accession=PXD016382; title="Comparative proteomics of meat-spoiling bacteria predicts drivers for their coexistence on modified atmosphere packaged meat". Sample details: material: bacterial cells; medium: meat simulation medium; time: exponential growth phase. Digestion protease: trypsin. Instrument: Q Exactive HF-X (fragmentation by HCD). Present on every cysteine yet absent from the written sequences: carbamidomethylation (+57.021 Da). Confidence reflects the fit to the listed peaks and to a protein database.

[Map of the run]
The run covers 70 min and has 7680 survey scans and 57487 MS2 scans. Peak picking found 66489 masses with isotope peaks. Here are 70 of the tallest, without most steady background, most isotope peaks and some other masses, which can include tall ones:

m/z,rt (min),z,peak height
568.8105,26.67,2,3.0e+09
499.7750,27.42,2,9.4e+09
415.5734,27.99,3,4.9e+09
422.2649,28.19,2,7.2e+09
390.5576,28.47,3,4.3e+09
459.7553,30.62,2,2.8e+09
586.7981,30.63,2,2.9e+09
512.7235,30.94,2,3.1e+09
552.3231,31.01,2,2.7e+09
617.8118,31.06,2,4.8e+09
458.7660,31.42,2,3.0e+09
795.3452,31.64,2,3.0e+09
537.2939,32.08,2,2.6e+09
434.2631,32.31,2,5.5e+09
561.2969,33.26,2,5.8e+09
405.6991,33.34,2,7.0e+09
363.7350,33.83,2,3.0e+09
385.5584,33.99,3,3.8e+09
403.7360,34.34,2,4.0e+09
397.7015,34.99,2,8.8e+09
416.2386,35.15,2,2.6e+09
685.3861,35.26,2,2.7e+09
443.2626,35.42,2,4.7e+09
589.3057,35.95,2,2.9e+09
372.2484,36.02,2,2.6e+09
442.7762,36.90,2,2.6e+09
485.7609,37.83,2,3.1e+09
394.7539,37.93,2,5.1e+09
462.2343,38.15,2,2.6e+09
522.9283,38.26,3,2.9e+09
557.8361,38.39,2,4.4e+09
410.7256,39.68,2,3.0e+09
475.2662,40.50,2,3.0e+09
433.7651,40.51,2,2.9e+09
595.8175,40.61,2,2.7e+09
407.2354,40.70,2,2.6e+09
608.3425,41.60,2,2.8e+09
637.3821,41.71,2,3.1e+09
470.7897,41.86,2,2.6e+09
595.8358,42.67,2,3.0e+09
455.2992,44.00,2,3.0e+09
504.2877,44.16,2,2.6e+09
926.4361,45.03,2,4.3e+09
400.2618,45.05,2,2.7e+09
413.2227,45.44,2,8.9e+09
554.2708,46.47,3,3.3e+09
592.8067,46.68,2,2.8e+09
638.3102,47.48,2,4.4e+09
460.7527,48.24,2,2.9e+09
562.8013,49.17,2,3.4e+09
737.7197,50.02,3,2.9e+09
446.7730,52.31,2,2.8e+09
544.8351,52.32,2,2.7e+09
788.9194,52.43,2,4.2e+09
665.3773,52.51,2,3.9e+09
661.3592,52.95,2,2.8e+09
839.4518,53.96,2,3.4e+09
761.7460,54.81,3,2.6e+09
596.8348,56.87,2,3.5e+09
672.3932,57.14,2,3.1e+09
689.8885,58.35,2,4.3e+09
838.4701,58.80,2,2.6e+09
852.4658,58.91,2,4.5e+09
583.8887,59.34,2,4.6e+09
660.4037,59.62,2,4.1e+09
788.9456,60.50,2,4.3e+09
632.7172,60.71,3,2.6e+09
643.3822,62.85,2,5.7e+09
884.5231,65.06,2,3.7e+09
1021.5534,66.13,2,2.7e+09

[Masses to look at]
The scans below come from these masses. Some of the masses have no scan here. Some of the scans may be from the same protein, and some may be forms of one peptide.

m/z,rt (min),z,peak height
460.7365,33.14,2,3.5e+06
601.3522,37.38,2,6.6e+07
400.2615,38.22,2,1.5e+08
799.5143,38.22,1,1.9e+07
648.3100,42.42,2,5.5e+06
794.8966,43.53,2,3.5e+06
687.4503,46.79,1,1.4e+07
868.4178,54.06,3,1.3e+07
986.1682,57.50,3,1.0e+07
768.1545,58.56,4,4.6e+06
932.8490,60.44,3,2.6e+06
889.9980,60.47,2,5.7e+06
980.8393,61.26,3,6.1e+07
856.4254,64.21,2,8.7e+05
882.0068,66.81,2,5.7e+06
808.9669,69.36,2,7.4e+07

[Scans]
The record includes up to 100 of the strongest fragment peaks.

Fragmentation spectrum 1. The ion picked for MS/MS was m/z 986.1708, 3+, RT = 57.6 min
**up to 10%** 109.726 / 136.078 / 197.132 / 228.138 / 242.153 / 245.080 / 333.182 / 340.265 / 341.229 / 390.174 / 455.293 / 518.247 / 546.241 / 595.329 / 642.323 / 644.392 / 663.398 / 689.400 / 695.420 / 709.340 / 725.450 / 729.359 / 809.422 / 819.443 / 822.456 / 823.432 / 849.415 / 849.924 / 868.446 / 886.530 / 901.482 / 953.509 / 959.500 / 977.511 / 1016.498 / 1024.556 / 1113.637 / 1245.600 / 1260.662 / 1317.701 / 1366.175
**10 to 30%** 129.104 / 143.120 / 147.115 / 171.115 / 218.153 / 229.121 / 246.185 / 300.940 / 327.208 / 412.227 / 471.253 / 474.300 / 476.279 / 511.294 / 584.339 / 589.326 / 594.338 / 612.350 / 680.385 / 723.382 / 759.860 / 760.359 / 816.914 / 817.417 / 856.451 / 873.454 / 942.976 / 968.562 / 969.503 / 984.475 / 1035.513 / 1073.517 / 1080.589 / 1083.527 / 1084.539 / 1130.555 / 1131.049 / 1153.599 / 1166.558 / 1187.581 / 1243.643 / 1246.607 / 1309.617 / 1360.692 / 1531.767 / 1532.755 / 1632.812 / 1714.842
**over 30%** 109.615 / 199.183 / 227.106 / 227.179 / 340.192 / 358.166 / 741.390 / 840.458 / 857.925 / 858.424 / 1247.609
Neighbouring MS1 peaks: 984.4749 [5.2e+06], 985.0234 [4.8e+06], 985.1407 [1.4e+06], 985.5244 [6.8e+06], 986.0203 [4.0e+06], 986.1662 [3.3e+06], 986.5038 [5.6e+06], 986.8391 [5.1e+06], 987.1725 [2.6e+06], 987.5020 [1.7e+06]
Labelled peaks:
y1 +K: 147.115
y2 +V: 246.185
y4 +EV: 474.300
y5 +D: 589.326
y9: 1035.513
y10 +M: 1166.558
y12(2+) +NH: 709.340
y13(2+) +T: 759.860
y15 +PV: 1714.842
y15(2+): 857.925
y17(2+) +GI: 942.976
y18(2+) +M(+15.99): 1016.498
y19(2+) +N: 1073.517
y20(2+) +N: 1130.555
b2 +LI: 227.179
b3 +I: 340.265
b4 +D: 455.293
b5 +E: 584.339
y1-H2O: 129.104
y15-NH3(2+): 849.415
a2: 199.183
internal IDE: 358.166
internal PVTN: 412.227
internal IIDE: 471.253
y13(2+) M+1: 760.359
y15-NH3(2+) M+1: 849.924
y15(2+) M+1: 858.424
y20(2+) M+1: 1131.049
Proposed peptides:
* LIIDELNNM(+15.99)GIPVTNHMSMLDDEVVK: 0.99

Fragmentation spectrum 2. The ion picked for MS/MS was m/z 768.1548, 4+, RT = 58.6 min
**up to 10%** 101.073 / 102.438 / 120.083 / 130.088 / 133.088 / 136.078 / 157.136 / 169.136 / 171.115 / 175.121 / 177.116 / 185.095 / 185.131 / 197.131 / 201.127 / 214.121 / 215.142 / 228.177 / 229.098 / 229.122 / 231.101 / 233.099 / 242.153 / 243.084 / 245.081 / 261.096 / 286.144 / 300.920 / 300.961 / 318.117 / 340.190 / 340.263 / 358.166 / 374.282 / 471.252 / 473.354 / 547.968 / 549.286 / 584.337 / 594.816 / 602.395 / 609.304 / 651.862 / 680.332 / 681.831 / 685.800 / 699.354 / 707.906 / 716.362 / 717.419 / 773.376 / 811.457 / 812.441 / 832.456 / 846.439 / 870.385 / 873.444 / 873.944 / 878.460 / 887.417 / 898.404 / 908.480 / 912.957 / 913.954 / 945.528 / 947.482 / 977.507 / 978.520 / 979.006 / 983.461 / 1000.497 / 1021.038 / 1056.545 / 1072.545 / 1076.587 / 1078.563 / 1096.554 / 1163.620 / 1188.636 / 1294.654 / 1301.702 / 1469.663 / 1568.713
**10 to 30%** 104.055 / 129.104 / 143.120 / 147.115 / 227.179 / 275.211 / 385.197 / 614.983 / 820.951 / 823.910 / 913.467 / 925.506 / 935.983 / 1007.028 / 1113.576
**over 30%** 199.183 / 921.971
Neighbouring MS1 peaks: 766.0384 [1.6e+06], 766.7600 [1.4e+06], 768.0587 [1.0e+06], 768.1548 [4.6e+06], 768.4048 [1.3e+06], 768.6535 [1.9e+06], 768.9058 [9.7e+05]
Labelled peaks:
y1 +K: 147.115
y2 +K: 275.211
y3 +V: 374.282
y4 +V: 473.354
y5 +E: 602.395
y6 +D: 717.419
y7 +D: 832.456
y8 +L: 945.528
y9 +M: 1076.587
y10 +S: 1163.620
y11 +M: 1294.654
y12(2+) +H: 716.362
y13(2+) +N: 773.376
y14(2+) +T: 823.910
y15(2+) +V: 873.444
y16(2+) +P: 921.971
y16(3+): 614.983
y17(2+) +I: 978.520
y18(2+) +G: 1007.028
y19(2+) +M: 1072.545
b2 +LI: 227.179
b3 +I: 340.263
b5 +DE: 584.337
b7 +LN: 811.457
b8 +N: 925.506
b9 +M: 1056.545
b10 +G: 1113.576
y1-H2O: 129.104
y1-NH3: 130.088
y16-H2O(2+): 912.957
y16-NH3(2+): 913.467
b8-NH3: 908.480
b10-NH3: 1096.554
a2: 199.183
internal GI-CO: 143.120
internal PV-CO: 169.136
internal GI: 171.115
internal PV: 197.131
internal VT: 201.127
internal NN: 229.098
internal ID: 229.122
internal DE: 245.081
internal IDE: 358.166
internal IIDE: 471.252
internal PVTNH: 549.286
internal PVTNHM: 680.332
immonium M: 104.055
y15(2+) M+1: 873.944
Proposed peptides:
* LIIDELNNMGIPVTNHMSMLDDEVVKK as its M+1 isotope: 0.99

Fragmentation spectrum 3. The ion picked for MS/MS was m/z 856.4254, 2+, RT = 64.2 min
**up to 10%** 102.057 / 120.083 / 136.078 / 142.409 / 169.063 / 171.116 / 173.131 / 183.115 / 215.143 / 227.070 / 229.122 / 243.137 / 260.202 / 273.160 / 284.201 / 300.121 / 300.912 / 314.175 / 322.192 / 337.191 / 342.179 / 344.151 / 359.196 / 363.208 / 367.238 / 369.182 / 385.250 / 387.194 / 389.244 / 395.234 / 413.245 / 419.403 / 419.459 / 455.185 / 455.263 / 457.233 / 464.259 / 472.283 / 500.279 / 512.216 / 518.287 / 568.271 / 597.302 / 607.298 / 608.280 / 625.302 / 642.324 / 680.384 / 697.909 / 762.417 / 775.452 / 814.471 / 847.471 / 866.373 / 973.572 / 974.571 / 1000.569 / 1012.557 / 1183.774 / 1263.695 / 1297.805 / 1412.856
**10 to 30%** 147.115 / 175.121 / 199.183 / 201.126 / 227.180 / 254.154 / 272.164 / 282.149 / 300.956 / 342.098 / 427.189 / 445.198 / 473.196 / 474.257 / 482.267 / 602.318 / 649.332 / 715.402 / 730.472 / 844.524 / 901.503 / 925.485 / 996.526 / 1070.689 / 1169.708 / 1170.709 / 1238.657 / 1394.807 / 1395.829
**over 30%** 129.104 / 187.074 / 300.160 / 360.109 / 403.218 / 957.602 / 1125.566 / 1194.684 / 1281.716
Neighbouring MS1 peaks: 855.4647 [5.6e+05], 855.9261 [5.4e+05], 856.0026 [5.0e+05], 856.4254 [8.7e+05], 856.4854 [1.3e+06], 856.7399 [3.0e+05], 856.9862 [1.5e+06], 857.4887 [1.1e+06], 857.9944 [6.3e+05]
Labelled peaks:
y1 +K: 147.115
y2 +I: 260.202
y3 +E: 389.244
y4 +E: 518.287
y5 +M: 649.332
y6 +I: 762.417
y7 +Y: 925.485
y8 +A: 996.526
y9 +E: 1125.566
y10 +I: 1238.657
b3 +EDD: 360.109
b4 +I: 473.196
y1-H2O: 129.104
y4-H2O: 500.279
b2-H2O: 227.070
b3-H2O: 342.098
b4-H2O: 455.185
b5-H2O: 568.271
a1: 102.057
a4: 445.198
immonium Y: 136.078
Proposed peptides:
* EDDIIEAYIMEEIK as its M+1 isotope: 0.99

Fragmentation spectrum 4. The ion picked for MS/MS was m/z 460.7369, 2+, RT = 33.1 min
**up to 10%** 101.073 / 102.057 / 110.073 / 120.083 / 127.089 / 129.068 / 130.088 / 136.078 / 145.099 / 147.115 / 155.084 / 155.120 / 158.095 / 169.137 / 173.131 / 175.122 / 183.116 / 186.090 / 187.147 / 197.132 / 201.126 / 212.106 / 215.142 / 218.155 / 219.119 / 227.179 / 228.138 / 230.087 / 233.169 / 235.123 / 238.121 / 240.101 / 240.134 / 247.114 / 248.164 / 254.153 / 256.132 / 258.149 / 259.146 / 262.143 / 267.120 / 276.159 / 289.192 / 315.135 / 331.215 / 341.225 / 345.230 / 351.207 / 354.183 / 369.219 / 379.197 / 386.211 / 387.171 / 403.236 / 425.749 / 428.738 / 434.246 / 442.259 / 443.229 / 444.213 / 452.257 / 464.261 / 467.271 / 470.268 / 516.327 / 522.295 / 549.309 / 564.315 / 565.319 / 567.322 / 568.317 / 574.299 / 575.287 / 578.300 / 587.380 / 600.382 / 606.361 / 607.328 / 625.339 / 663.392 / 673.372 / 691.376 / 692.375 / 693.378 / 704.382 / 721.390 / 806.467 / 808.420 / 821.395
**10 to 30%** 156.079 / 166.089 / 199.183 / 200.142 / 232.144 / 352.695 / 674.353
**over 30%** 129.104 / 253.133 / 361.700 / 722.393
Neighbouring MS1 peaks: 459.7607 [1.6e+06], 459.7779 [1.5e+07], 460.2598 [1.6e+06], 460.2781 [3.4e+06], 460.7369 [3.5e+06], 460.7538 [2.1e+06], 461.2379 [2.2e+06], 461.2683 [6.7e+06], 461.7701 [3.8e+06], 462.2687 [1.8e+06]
Labelled peaks:
y1 +R: 175.122
y2 +G: 232.144
y3 +L: 345.230
y5 +N(+0.98)D: 575.287
y6 +V: 674.353
y7 +M(+15.99): 821.395
b2 +VM(+15.99): 247.114
y1-NH3: 158.095
y4-NH3: 443.229
b2-CH4SO: 183.116
a2: 219.119
prec-CH4SO(2+): 428.738
Proposed peptides:
* VM(+15.99)VN(+0.98)DLGR: 0.85
* anything else: 0.15

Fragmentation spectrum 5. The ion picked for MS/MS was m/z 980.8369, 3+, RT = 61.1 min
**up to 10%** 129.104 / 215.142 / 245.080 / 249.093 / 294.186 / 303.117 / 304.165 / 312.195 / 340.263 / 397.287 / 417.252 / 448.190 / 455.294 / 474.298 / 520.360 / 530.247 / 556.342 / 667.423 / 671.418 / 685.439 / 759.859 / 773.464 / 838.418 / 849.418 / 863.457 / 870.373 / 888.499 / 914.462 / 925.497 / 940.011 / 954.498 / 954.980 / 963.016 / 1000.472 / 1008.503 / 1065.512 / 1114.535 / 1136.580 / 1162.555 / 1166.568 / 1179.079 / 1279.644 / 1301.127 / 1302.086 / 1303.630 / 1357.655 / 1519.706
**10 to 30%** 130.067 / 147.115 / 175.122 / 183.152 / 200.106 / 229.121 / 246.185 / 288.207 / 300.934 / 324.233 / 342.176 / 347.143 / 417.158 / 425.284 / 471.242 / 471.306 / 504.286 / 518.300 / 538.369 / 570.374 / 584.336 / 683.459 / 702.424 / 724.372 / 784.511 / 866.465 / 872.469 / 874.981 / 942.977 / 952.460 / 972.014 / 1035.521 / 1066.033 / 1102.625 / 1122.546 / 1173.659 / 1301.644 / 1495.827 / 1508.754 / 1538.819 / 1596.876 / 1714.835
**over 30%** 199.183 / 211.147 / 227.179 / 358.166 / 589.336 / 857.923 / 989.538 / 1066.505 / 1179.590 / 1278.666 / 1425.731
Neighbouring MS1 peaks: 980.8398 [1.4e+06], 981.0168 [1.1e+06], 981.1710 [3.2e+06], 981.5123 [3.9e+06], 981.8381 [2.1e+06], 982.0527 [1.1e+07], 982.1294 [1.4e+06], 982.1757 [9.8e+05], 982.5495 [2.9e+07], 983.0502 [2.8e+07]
Relative to scan 1, this peptide measures about 16.00 Da lighter. The peaks in common include that scan's y4, y5, y9, y10, y13(2+), y15, y15(2+) and y17(2+). Shifted by that mass, divided by the ion's charge: scan 1's y18(2+) to 1008.503, y19(2+) to 1065.512, y20(2+) to 1122.546.
Labelled peaks:
y1 +K: 147.115
y2 +V: 246.185
y4 +EV: 474.298
y5 +D: 589.336
y9: 1035.521
y10 +M: 1166.568
y11 +H: 1303.630
y13(2+) +TN: 759.859
y15 +PV: 1714.835
y15(2+): 857.923
y16(2+) +I: 914.462
y17(2+) +G: 942.977
y18(2+) +M: 1008.503
y19(2+) +N: 1065.512
y20(2+) +N: 1122.546
y21(2+) +L: 1179.079
y23(2+) +DE: 1301.127
y24(2+) +I: 1357.655
b2 +LI: 227.179
b3 +I: 340.263
b4 +D: 455.294
b5 +E: 584.336
b8 +LNN: 925.497
y1-H2O: 129.104
y15-NH3(2+): 849.418
a2: 199.183
a5: 556.342
internal NMG: 303.117
internal IDE: 358.166
internal NNMG: 417.158
Proposed peptides:
* LIIDELNNMGIPVTNHMSMLDDEVVK: 0.99

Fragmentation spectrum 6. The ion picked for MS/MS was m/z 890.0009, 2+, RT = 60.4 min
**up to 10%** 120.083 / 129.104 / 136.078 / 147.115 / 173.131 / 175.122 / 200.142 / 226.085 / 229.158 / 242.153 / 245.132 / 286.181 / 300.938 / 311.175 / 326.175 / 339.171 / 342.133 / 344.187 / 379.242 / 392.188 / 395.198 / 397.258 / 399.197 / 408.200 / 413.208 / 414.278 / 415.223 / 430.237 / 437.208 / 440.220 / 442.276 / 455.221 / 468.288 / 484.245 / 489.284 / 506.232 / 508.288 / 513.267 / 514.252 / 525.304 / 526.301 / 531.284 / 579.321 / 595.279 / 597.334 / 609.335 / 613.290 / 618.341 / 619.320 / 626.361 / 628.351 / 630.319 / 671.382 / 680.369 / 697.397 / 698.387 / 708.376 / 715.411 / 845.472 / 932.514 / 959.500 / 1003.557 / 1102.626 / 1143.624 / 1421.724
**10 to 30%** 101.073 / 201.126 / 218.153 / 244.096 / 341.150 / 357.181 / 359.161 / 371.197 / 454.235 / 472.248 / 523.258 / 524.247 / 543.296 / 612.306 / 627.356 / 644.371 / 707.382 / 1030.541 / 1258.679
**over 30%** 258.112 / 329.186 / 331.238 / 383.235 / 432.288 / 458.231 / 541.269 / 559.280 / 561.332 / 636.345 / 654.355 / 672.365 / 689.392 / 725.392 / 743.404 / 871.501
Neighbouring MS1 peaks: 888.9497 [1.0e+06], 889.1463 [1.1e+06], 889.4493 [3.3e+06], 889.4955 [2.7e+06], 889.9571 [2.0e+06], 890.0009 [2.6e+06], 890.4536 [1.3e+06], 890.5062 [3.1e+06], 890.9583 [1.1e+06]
Labelled peaks:
y1 +K: 147.115
y8: 932.514
y9 +A: 1003.557
y10 +V: 1102.626
b3 +LFM(+15.99): 408.200
y1-H2O: 129.104
y10-NH3(2+): 543.296
immonium Q: 101.073
immonium F: 120.083
Proposed peptides:
* LFM(+15.99)LGVVATINQSLEK: 0.65
* anything else: 0.35

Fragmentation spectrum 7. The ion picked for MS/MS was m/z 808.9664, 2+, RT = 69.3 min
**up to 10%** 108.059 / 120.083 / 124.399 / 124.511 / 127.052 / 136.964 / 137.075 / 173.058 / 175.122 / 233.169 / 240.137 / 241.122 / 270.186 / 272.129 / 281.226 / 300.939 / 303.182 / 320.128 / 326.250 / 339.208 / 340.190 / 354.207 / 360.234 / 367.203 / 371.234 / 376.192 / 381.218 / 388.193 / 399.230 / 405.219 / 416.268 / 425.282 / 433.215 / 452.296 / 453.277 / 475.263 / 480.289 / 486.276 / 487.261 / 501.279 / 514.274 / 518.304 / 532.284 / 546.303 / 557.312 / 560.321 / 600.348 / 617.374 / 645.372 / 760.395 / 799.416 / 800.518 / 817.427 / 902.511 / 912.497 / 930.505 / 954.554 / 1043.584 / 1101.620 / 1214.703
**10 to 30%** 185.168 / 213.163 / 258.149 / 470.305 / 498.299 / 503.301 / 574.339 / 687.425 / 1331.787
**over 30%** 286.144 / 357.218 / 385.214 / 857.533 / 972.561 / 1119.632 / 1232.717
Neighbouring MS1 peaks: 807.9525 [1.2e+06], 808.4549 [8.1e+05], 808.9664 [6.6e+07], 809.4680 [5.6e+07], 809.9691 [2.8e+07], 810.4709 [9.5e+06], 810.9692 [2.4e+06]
Labelled peaks:
y1 +R: 175.122
y2 +Q: 303.182
y3 +L: 416.268
y4 +S: 503.301
y5 +A: 574.339
y6 +L: 687.425
y7 +L: 800.518
y8 +G: 857.533
y9 +D: 972.561
y10 +F: 1119.632
y10(2+): 560.321
y11 +I: 1232.717
y12 +V: 1331.787
b2 +N(+0.98)G: 173.058
b3 +I: 286.144
b4 +V: 385.214
b5 +I: 498.299
b6 +F: 645.372
b7 +D: 760.395
b8 +G: 817.427
b9 +L: 930.505
b10 +L: 1043.584
y4-NH3: 486.276
y5-NH3: 557.312
y9-H2O: 954.554
y10-H2O: 1101.620
y11-H2O: 1214.703
b4-H2O: 367.203
b5-H2O: 480.289
b8-H2O: 799.416
b9-H2O: 912.497
a3: 258.149
a4: 357.218
a5: 470.305
a6: 617.374
a9: 902.511
internal IV-CO: 185.168
internal IV: 213.163
internal GIV: 270.186
internal FDG: 320.128
internal IVI: 326.250
internal VIF: 360.234
internal IFD: 376.192
internal DGLL: 399.230
internal IFDG: 433.215
internal VIFD: 475.263
immonium F: 120.083
Proposed peptides:
* N(+0.98)GIVIFDGLLASLQR: 0.99

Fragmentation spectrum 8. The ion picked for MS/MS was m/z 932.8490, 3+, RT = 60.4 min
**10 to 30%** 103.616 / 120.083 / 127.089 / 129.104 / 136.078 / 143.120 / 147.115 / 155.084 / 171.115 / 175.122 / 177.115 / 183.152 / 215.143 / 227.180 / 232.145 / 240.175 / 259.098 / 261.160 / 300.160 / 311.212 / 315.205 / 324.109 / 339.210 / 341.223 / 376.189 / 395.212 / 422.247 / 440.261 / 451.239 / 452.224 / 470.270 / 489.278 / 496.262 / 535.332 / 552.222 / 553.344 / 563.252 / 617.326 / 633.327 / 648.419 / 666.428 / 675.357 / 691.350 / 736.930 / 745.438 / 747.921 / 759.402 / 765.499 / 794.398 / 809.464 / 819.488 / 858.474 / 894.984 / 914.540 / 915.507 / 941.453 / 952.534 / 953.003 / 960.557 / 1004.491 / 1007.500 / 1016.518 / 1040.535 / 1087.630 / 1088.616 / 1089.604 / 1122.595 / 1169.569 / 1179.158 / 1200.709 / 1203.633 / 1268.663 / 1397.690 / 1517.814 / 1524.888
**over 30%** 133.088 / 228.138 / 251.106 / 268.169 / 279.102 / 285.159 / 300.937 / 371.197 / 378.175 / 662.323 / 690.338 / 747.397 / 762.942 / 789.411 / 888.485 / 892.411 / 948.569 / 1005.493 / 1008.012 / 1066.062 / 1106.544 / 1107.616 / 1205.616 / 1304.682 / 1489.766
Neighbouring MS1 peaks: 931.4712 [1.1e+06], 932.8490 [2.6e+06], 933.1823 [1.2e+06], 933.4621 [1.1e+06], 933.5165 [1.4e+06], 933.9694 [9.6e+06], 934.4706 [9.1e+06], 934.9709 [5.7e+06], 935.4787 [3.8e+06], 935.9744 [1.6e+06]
Labelled peaks:
y1 +R: 175.122
y2 +G: 232.145
y3 +Y: 395.212
y4 +T: 496.262
y5 +H: 633.327
y6 +G: 690.338
y7 +V: 789.411
y8 +V: 888.485
y10 +SI: 1088.616
y11 +D: 1203.633
y12 +T: 1304.682
y14 +NV: 1517.814
y14(2+): 759.402
y17(2+) +GTL: 894.984
y19(2+) +QD: 1016.518
y20(2+) +V: 1066.062
y21(2+) +L: 1122.595
y22(2+) +L: 1179.158
b2 +GP: 155.084
b3 +I: 268.169
b4 +A: 339.210
b5 +T: 440.261
b6 +L: 553.344
b7 +L: 666.428
b8 +V: 765.499
y19-NH3(2+): 1008.012
b5-H2O: 422.247
b6-H2O: 535.332
b7-H2O: 648.419
a2: 127.089
a3: 240.175
a4: 311.212
internal LVQ: 341.223
immonium Y: 136.078
Proposed peptides:
* GPIATLLVQDGTLNVTDSIVVGHTYGR: 0.99
Looks chimeric with: GNPTVEVEVFTEAGGFGR, 2+, precursor 933.48. Ions: y8 794.398, y10 1040.535, y11 1169.569, y13 1397.690

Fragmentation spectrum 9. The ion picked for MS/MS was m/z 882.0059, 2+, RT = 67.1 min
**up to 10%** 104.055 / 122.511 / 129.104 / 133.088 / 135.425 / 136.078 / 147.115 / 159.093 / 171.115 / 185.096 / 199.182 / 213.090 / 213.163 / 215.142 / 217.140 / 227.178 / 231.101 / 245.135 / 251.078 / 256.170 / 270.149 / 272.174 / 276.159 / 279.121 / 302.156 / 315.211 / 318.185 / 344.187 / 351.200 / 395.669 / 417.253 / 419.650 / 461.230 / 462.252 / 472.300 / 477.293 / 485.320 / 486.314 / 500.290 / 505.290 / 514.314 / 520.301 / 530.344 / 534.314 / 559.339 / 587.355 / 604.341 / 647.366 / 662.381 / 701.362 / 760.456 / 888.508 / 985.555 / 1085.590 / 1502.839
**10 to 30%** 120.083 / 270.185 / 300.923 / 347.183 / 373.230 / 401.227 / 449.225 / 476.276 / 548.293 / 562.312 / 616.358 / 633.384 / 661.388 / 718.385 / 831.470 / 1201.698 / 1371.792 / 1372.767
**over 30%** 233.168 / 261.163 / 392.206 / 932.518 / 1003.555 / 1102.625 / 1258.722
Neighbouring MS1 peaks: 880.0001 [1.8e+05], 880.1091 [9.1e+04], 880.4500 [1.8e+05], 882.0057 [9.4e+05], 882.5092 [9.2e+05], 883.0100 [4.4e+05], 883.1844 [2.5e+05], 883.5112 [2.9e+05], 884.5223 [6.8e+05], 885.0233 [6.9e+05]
Labelled peaks:
y1 +K: 147.115
y2 +E: 276.159
y4 +SL: 476.276
y5 +Q: 604.341
y6 +N: 718.385
y7 +I: 831.470
y8 +T: 932.518
y9 +A: 1003.555
y10 +V: 1102.625
y11 +V: 1201.698
y12 +G: 1258.722
y13 +L: 1371.792
y14 +M: 1502.839
b2 +LF: 261.163
b3 +M: 392.206
b4 +L: 505.290
b5 +G: 562.312
b6 +V: 661.388
b7 +V: 760.456
y1-H2O: 129.104
y6-NH3: 701.362
y9-H2O: 985.555
y10-NH3: 1085.590
a2: 233.168
a4: 477.293
a5: 534.314
a6: 633.384
internal LG: 171.115
internal TI: 215.142
internal ML-CO: 217.140
internal ML: 245.135
internal GVV: 256.170
internal LGV: 270.185
internal FM: 279.121
internal MLG: 302.156
internal MLGV: 401.227
internal FMLG: 449.225
immonium M: 104.055
immonium F: 120.083
Proposed peptides:
* LFMLGVVATINQSLEK: 0.99

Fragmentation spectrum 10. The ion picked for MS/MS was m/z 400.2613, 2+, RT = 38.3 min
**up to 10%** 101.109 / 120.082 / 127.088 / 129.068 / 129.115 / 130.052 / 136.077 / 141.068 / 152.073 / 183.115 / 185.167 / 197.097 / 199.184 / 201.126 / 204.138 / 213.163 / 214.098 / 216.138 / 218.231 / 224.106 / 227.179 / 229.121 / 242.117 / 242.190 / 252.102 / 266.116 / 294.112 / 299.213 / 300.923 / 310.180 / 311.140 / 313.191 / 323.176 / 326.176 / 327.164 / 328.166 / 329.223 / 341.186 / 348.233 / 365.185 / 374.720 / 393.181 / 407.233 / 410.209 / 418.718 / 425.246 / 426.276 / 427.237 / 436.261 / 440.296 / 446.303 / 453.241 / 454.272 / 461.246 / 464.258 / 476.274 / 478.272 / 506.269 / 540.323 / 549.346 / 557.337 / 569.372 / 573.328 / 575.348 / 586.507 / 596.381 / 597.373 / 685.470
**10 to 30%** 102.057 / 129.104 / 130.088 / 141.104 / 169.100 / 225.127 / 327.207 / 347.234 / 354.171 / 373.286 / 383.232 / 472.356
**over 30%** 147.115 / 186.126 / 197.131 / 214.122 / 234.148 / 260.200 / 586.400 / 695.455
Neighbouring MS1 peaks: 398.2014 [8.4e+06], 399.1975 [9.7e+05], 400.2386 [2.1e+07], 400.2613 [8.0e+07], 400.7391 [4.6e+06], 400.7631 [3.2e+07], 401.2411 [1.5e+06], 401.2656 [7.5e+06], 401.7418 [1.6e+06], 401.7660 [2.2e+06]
Labelled peaks:
y1 +K: 147.115
y2 +I: 260.200
y3 +I: 373.286
y4 +V: 472.356
y5 +N: 586.400
y6 +V: 685.470
b2 +NV: 214.122
b3 +N: 328.166
b4 +V: 427.237
b5 +I: 540.323
y1-H2O: 129.104
y1-NH3: 130.088
y2-H2O: 242.190
y5-NH3: 569.372
b2-NH3: 197.097
b3-NH3: 311.140
b4-NH3: 410.209
a2: 186.126
internal VI-CO: 185.167
internal II-CO: 199.184
internal VI: 213.163
internal II: 227.179
internal VNV: 313.191
internal NVI: 327.207
internal VNVI: 426.276
internal NVII: 440.296
immonium K: 101.109
Proposed peptides:
* NVNVIIK: 0.99

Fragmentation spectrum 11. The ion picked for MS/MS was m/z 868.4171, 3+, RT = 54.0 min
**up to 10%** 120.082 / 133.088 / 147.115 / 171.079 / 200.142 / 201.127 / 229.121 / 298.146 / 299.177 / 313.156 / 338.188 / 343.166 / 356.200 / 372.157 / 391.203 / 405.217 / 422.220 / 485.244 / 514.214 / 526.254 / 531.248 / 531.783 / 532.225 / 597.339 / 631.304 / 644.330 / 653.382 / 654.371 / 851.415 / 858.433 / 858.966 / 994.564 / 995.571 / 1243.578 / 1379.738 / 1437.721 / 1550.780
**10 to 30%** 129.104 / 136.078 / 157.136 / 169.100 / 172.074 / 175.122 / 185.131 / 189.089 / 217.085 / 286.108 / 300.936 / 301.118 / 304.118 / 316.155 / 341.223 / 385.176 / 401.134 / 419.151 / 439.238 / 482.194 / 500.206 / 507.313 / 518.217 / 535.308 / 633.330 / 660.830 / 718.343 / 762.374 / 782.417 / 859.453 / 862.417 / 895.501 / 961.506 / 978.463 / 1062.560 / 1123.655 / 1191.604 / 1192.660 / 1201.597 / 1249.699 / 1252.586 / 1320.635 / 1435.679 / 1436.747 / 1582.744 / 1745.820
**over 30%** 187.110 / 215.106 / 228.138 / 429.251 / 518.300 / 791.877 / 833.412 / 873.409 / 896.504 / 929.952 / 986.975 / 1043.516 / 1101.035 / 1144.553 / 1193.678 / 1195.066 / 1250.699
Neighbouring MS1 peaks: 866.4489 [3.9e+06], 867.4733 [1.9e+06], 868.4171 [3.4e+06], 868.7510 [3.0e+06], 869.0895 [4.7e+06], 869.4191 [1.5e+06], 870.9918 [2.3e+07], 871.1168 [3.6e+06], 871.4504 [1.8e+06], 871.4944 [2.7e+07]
Labelled peaks:
y1 +R: 175.122
y3 +TE: 405.217
y4 +L: 518.300
y5 +D: 633.330
y6 +E: 762.374
y7 +A: 833.412
y8 +K: 961.506
y9 +T: 1062.560
y9(2+): 531.783
y10 +E: 1191.604
y11 +E: 1320.635
y11(2+): 660.830
y12 +D: 1435.679
y12(2+): 718.343
y13 +F: 1582.744
y13(2+): 791.877
y14 +Y: 1745.820
y14(2+): 873.409
y15(2+) +L: 929.952
y16(2+) +N: 986.975
y17(2+) +L: 1043.516
y18(2+) +D: 1101.035
y19(2+) +S: 1144.553
y20(2+) +T: 1195.066
y21(2+) +D: 1252.586
b2 +VD: 215.106
b3 +T: 316.155
b5 +SD: 518.217
b6 +L: 631.304
b8 +NL: 858.433
y16-NH3(2+): 978.463
y21-H2O(2+): 1243.578
b3-H2O: 298.146
b4-H2O: 385.176
b5-H2O: 500.206
a2: 187.110
prec-H2O(3+): 862.417
internal TS-H2O: 171.079
internal TS: 189.089
internal KA: 200.142
internal DL-CO: 201.127
internal DT: 217.085
internal LN: 228.138
internal DL: 229.121
internal DTS-H2O: 286.108
internal DTS: 304.118
internal LNL: 341.223
internal DLN: 343.166
internal NLY: 391.203
immonium F: 120.082
immonium Y: 136.078
Proposed peptides:
* VDTSDLNLYFDEETKAEDLTER: 0.99
Looks chimeric with: AINGEGPTVIETLTYR, 2+, precursor 867.47. Ions: b2 185.131, b3 299.177, y2 338.188, b4 356.200, y3 439.238, b5 485.244, y6 782.417, y7 895.501, y11 1249.699

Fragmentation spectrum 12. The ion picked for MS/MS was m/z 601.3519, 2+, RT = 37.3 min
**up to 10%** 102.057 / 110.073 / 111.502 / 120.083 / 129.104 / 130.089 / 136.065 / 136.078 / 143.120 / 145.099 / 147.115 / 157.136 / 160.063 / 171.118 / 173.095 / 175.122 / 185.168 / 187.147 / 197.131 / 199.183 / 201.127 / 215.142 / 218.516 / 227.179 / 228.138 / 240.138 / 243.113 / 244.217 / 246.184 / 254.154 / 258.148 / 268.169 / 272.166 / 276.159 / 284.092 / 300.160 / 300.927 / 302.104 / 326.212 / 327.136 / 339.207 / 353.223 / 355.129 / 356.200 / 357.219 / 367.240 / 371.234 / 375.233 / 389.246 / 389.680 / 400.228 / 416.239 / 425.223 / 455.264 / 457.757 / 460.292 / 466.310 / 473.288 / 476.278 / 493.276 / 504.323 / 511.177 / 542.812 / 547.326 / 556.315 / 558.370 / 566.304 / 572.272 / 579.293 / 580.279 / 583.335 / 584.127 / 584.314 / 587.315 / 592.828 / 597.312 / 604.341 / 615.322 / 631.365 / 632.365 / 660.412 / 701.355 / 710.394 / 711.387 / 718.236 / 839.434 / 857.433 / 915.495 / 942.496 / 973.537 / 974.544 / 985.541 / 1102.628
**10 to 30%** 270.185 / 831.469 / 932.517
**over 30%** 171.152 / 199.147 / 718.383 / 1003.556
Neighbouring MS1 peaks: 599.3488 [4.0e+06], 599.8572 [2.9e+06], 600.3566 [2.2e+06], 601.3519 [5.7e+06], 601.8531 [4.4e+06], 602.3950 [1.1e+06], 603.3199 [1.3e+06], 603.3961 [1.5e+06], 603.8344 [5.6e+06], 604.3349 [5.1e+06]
Relative to scan 9, this peptide measures about 561.31 Da lighter. Shared peaks include that scan's y2, y4, y5, y6, y7, y8, y9 and y10. Moved by the same mass: that scan's b7 to 199.147 (b2 here).
Labelled peaks:
y1 +K: 147.115
y2 +E: 276.159
y3 +L: 389.246
y4 +S: 476.278
y5 +Q: 604.341
y6 +N: 718.383
y7 +I: 831.469
y7(2+): 416.239
y8 +T: 932.517
y9 +A: 1003.556
y10 +V: 1102.628
b2 +VV: 199.147
b3 +A: 270.185
b4 +T: 371.234
y1-H2O: 129.104
y1-NH3: 130.089
y2-H2O: 258.148
y5-NH3: 587.315
y6-NH3: 701.355
y8-NH3: 915.495
y8-H2O(2+): 457.757
y9-H2O: 985.541
y9-H2O(2+): 493.276
y10-H2O(2+): 542.812
b4-H2O: 353.223
b5-H2O: 466.310
a2: 171.152
internal AT-CO: 145.099
internal AT: 173.095
internal TI-CO: 187.147
internal TI-H2O: 197.131
internal SL: 201.127
internal TI: 215.142
internal IN: 228.138
internal NQ: 243.113
internal VAT-H2O: 254.154
internal VAT: 272.166
internal INQ: 356.200
internal ATIN: 400.228
immonium E: 102.057
Proposed peptides:
* VVATINQSLEK: 0.99

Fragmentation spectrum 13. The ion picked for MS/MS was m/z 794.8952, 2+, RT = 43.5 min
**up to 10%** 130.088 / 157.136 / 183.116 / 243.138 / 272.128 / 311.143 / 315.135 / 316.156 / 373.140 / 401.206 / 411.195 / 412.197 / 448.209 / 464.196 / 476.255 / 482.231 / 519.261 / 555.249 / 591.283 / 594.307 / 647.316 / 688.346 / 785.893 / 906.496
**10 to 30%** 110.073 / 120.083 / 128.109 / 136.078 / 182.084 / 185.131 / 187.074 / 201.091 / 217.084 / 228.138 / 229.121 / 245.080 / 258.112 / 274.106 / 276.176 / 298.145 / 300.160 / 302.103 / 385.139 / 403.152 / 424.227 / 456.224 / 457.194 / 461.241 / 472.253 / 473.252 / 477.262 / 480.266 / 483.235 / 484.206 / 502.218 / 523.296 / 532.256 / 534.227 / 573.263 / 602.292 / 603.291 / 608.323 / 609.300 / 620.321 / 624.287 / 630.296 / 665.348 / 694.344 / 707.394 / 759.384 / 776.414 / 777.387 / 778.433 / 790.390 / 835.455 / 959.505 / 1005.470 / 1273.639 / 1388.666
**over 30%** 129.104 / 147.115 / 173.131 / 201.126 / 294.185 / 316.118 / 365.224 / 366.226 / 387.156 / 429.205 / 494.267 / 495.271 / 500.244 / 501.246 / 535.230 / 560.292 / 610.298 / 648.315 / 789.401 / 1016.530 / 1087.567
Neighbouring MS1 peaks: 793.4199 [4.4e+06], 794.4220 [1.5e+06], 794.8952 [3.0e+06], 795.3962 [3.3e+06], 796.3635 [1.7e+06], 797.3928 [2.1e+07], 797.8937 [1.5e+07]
Labelled peaks:
y1 +Y: 182.084
y5: 560.292
y6 +Q: 688.346
y7 +T: 789.401
y9 +GI: 959.505
y10 +G: 1016.530
y11 +A: 1087.567
y13 +GE: 1273.639
y14 +D: 1388.666
b2 +VT: 201.126
b3 +D: 316.156
b5 +GE: 502.218
b6 +A: 573.263
b2-H2O: 183.116
b3-H2O: 298.145
b5-H2O: 484.206
b6-H2O: 555.249
a2: 173.131
prec-H2O(2+): 785.893
internal GGI: 228.138
internal GEA: 258.112
internal TDG: 274.106
internal DGE: 302.103
internal GEAG: 315.135
internal DGEA: 373.140
internal TDGE: 403.152
internal ITQH: 480.266
immonium H: 110.073
immonium Y: 136.078
Proposed peptides:
* VTDGEAGGITQHIGAY: 0.99

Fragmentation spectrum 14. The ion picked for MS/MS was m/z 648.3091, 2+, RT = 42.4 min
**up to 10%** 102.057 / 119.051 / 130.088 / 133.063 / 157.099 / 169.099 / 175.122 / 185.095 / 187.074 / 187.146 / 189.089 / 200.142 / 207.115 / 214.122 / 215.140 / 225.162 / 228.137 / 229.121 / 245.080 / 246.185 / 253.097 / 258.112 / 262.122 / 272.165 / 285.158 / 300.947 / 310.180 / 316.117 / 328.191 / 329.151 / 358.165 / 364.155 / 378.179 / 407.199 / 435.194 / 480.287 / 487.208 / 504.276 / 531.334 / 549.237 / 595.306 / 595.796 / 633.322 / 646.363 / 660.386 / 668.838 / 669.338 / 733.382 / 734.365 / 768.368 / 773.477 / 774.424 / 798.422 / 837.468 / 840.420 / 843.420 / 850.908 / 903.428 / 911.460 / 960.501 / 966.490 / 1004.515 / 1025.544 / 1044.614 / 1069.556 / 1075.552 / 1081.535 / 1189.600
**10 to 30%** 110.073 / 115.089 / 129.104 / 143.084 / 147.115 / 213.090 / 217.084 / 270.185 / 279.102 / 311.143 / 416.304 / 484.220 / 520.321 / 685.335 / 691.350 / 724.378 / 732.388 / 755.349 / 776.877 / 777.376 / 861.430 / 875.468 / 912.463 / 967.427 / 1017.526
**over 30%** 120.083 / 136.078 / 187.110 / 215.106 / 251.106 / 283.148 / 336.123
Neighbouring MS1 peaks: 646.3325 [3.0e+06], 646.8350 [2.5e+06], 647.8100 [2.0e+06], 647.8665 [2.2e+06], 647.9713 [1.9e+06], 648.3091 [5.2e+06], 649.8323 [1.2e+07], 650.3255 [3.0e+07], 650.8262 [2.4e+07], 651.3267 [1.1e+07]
Labelled peaks:
y1 +K: 147.115
y2 +V: 246.185
y4 +EE: 504.276
y5 +E: 633.322
y6 +V: 732.388
y7 +E: 861.430
y8 +V: 960.501
y9 +G: 1017.526
b2 +DY: 279.102
b3 +G: 336.123
b4 +V: 435.194
y1-H2O: 129.104
y1-NH3: 130.088
y7-H2O: 843.420
a2: 251.106
a4: 407.199
internal VEV: 328.191
internal EVE: 358.165
internal EVEE: 487.208
immonium E: 102.057
immonium Y: 136.078
Proposed peptides:
* DYGVEVEEEVK: 0.90
Looks chimeric with: AAADELGM(+15.99)PLYK, 2+, precursor 647.83. Ions: b2 143.084, b3 214.122, y2 310.180, b4 329.151, y4 520.321, y6 724.378, y7 837.468, y9 1081.535

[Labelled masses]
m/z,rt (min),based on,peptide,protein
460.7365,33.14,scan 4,VM(+15.99)VN(+0.98)DLGR,infB
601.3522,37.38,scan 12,VVATINQSLEK,infB
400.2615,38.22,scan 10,NVNVIIK,infB
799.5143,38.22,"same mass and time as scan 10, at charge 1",NVNVIIK,infB
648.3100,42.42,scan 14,DYGVEVEEEVK,infB
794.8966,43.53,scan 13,VTDGEAGGITQHIGAY,infB
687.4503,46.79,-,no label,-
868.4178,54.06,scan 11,VDTSDLNLYFDEETKAEDLTER,infB
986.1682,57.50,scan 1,LIIDELNNM(+15.99)GIPVTNHMSMLDDEVVK,infB
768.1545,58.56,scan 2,LIIDELNNMGIPVTNHMSMLDDEVVKK as its M+1 isotope,infB
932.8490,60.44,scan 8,GPIATLLVQDGTLNVTDSIVVGHTYGR,infB
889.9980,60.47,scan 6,LFM(+15.99)LGVVATINQSLEK (uncertain),"infB, if the peptide is right"
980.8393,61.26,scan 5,LIIDELNNMGIPVTNHMSMLDDEVVK,infB
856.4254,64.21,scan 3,EDDIIEAYIMEEIK as its M+1 isotope,infB
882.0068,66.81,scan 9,LFMLGVVATINQSLEK,infB
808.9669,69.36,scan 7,N(+0.98)GIVIFDGLLASLQR,infB

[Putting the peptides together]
- Scans 1, 2, 3, 4, 5, 7, 8, 9, 10, 11, 12, 13 and 14: 12 peptides of Translation initiation factor IF-2 (infB, A0A1D2K5S3). These scans cover residues 19-45, 220-235, 244-276, 302-317, 465-491, 494-501, 574-580, 719-733 and 759-772 of its 777 residues. Scan 6 may belong here too.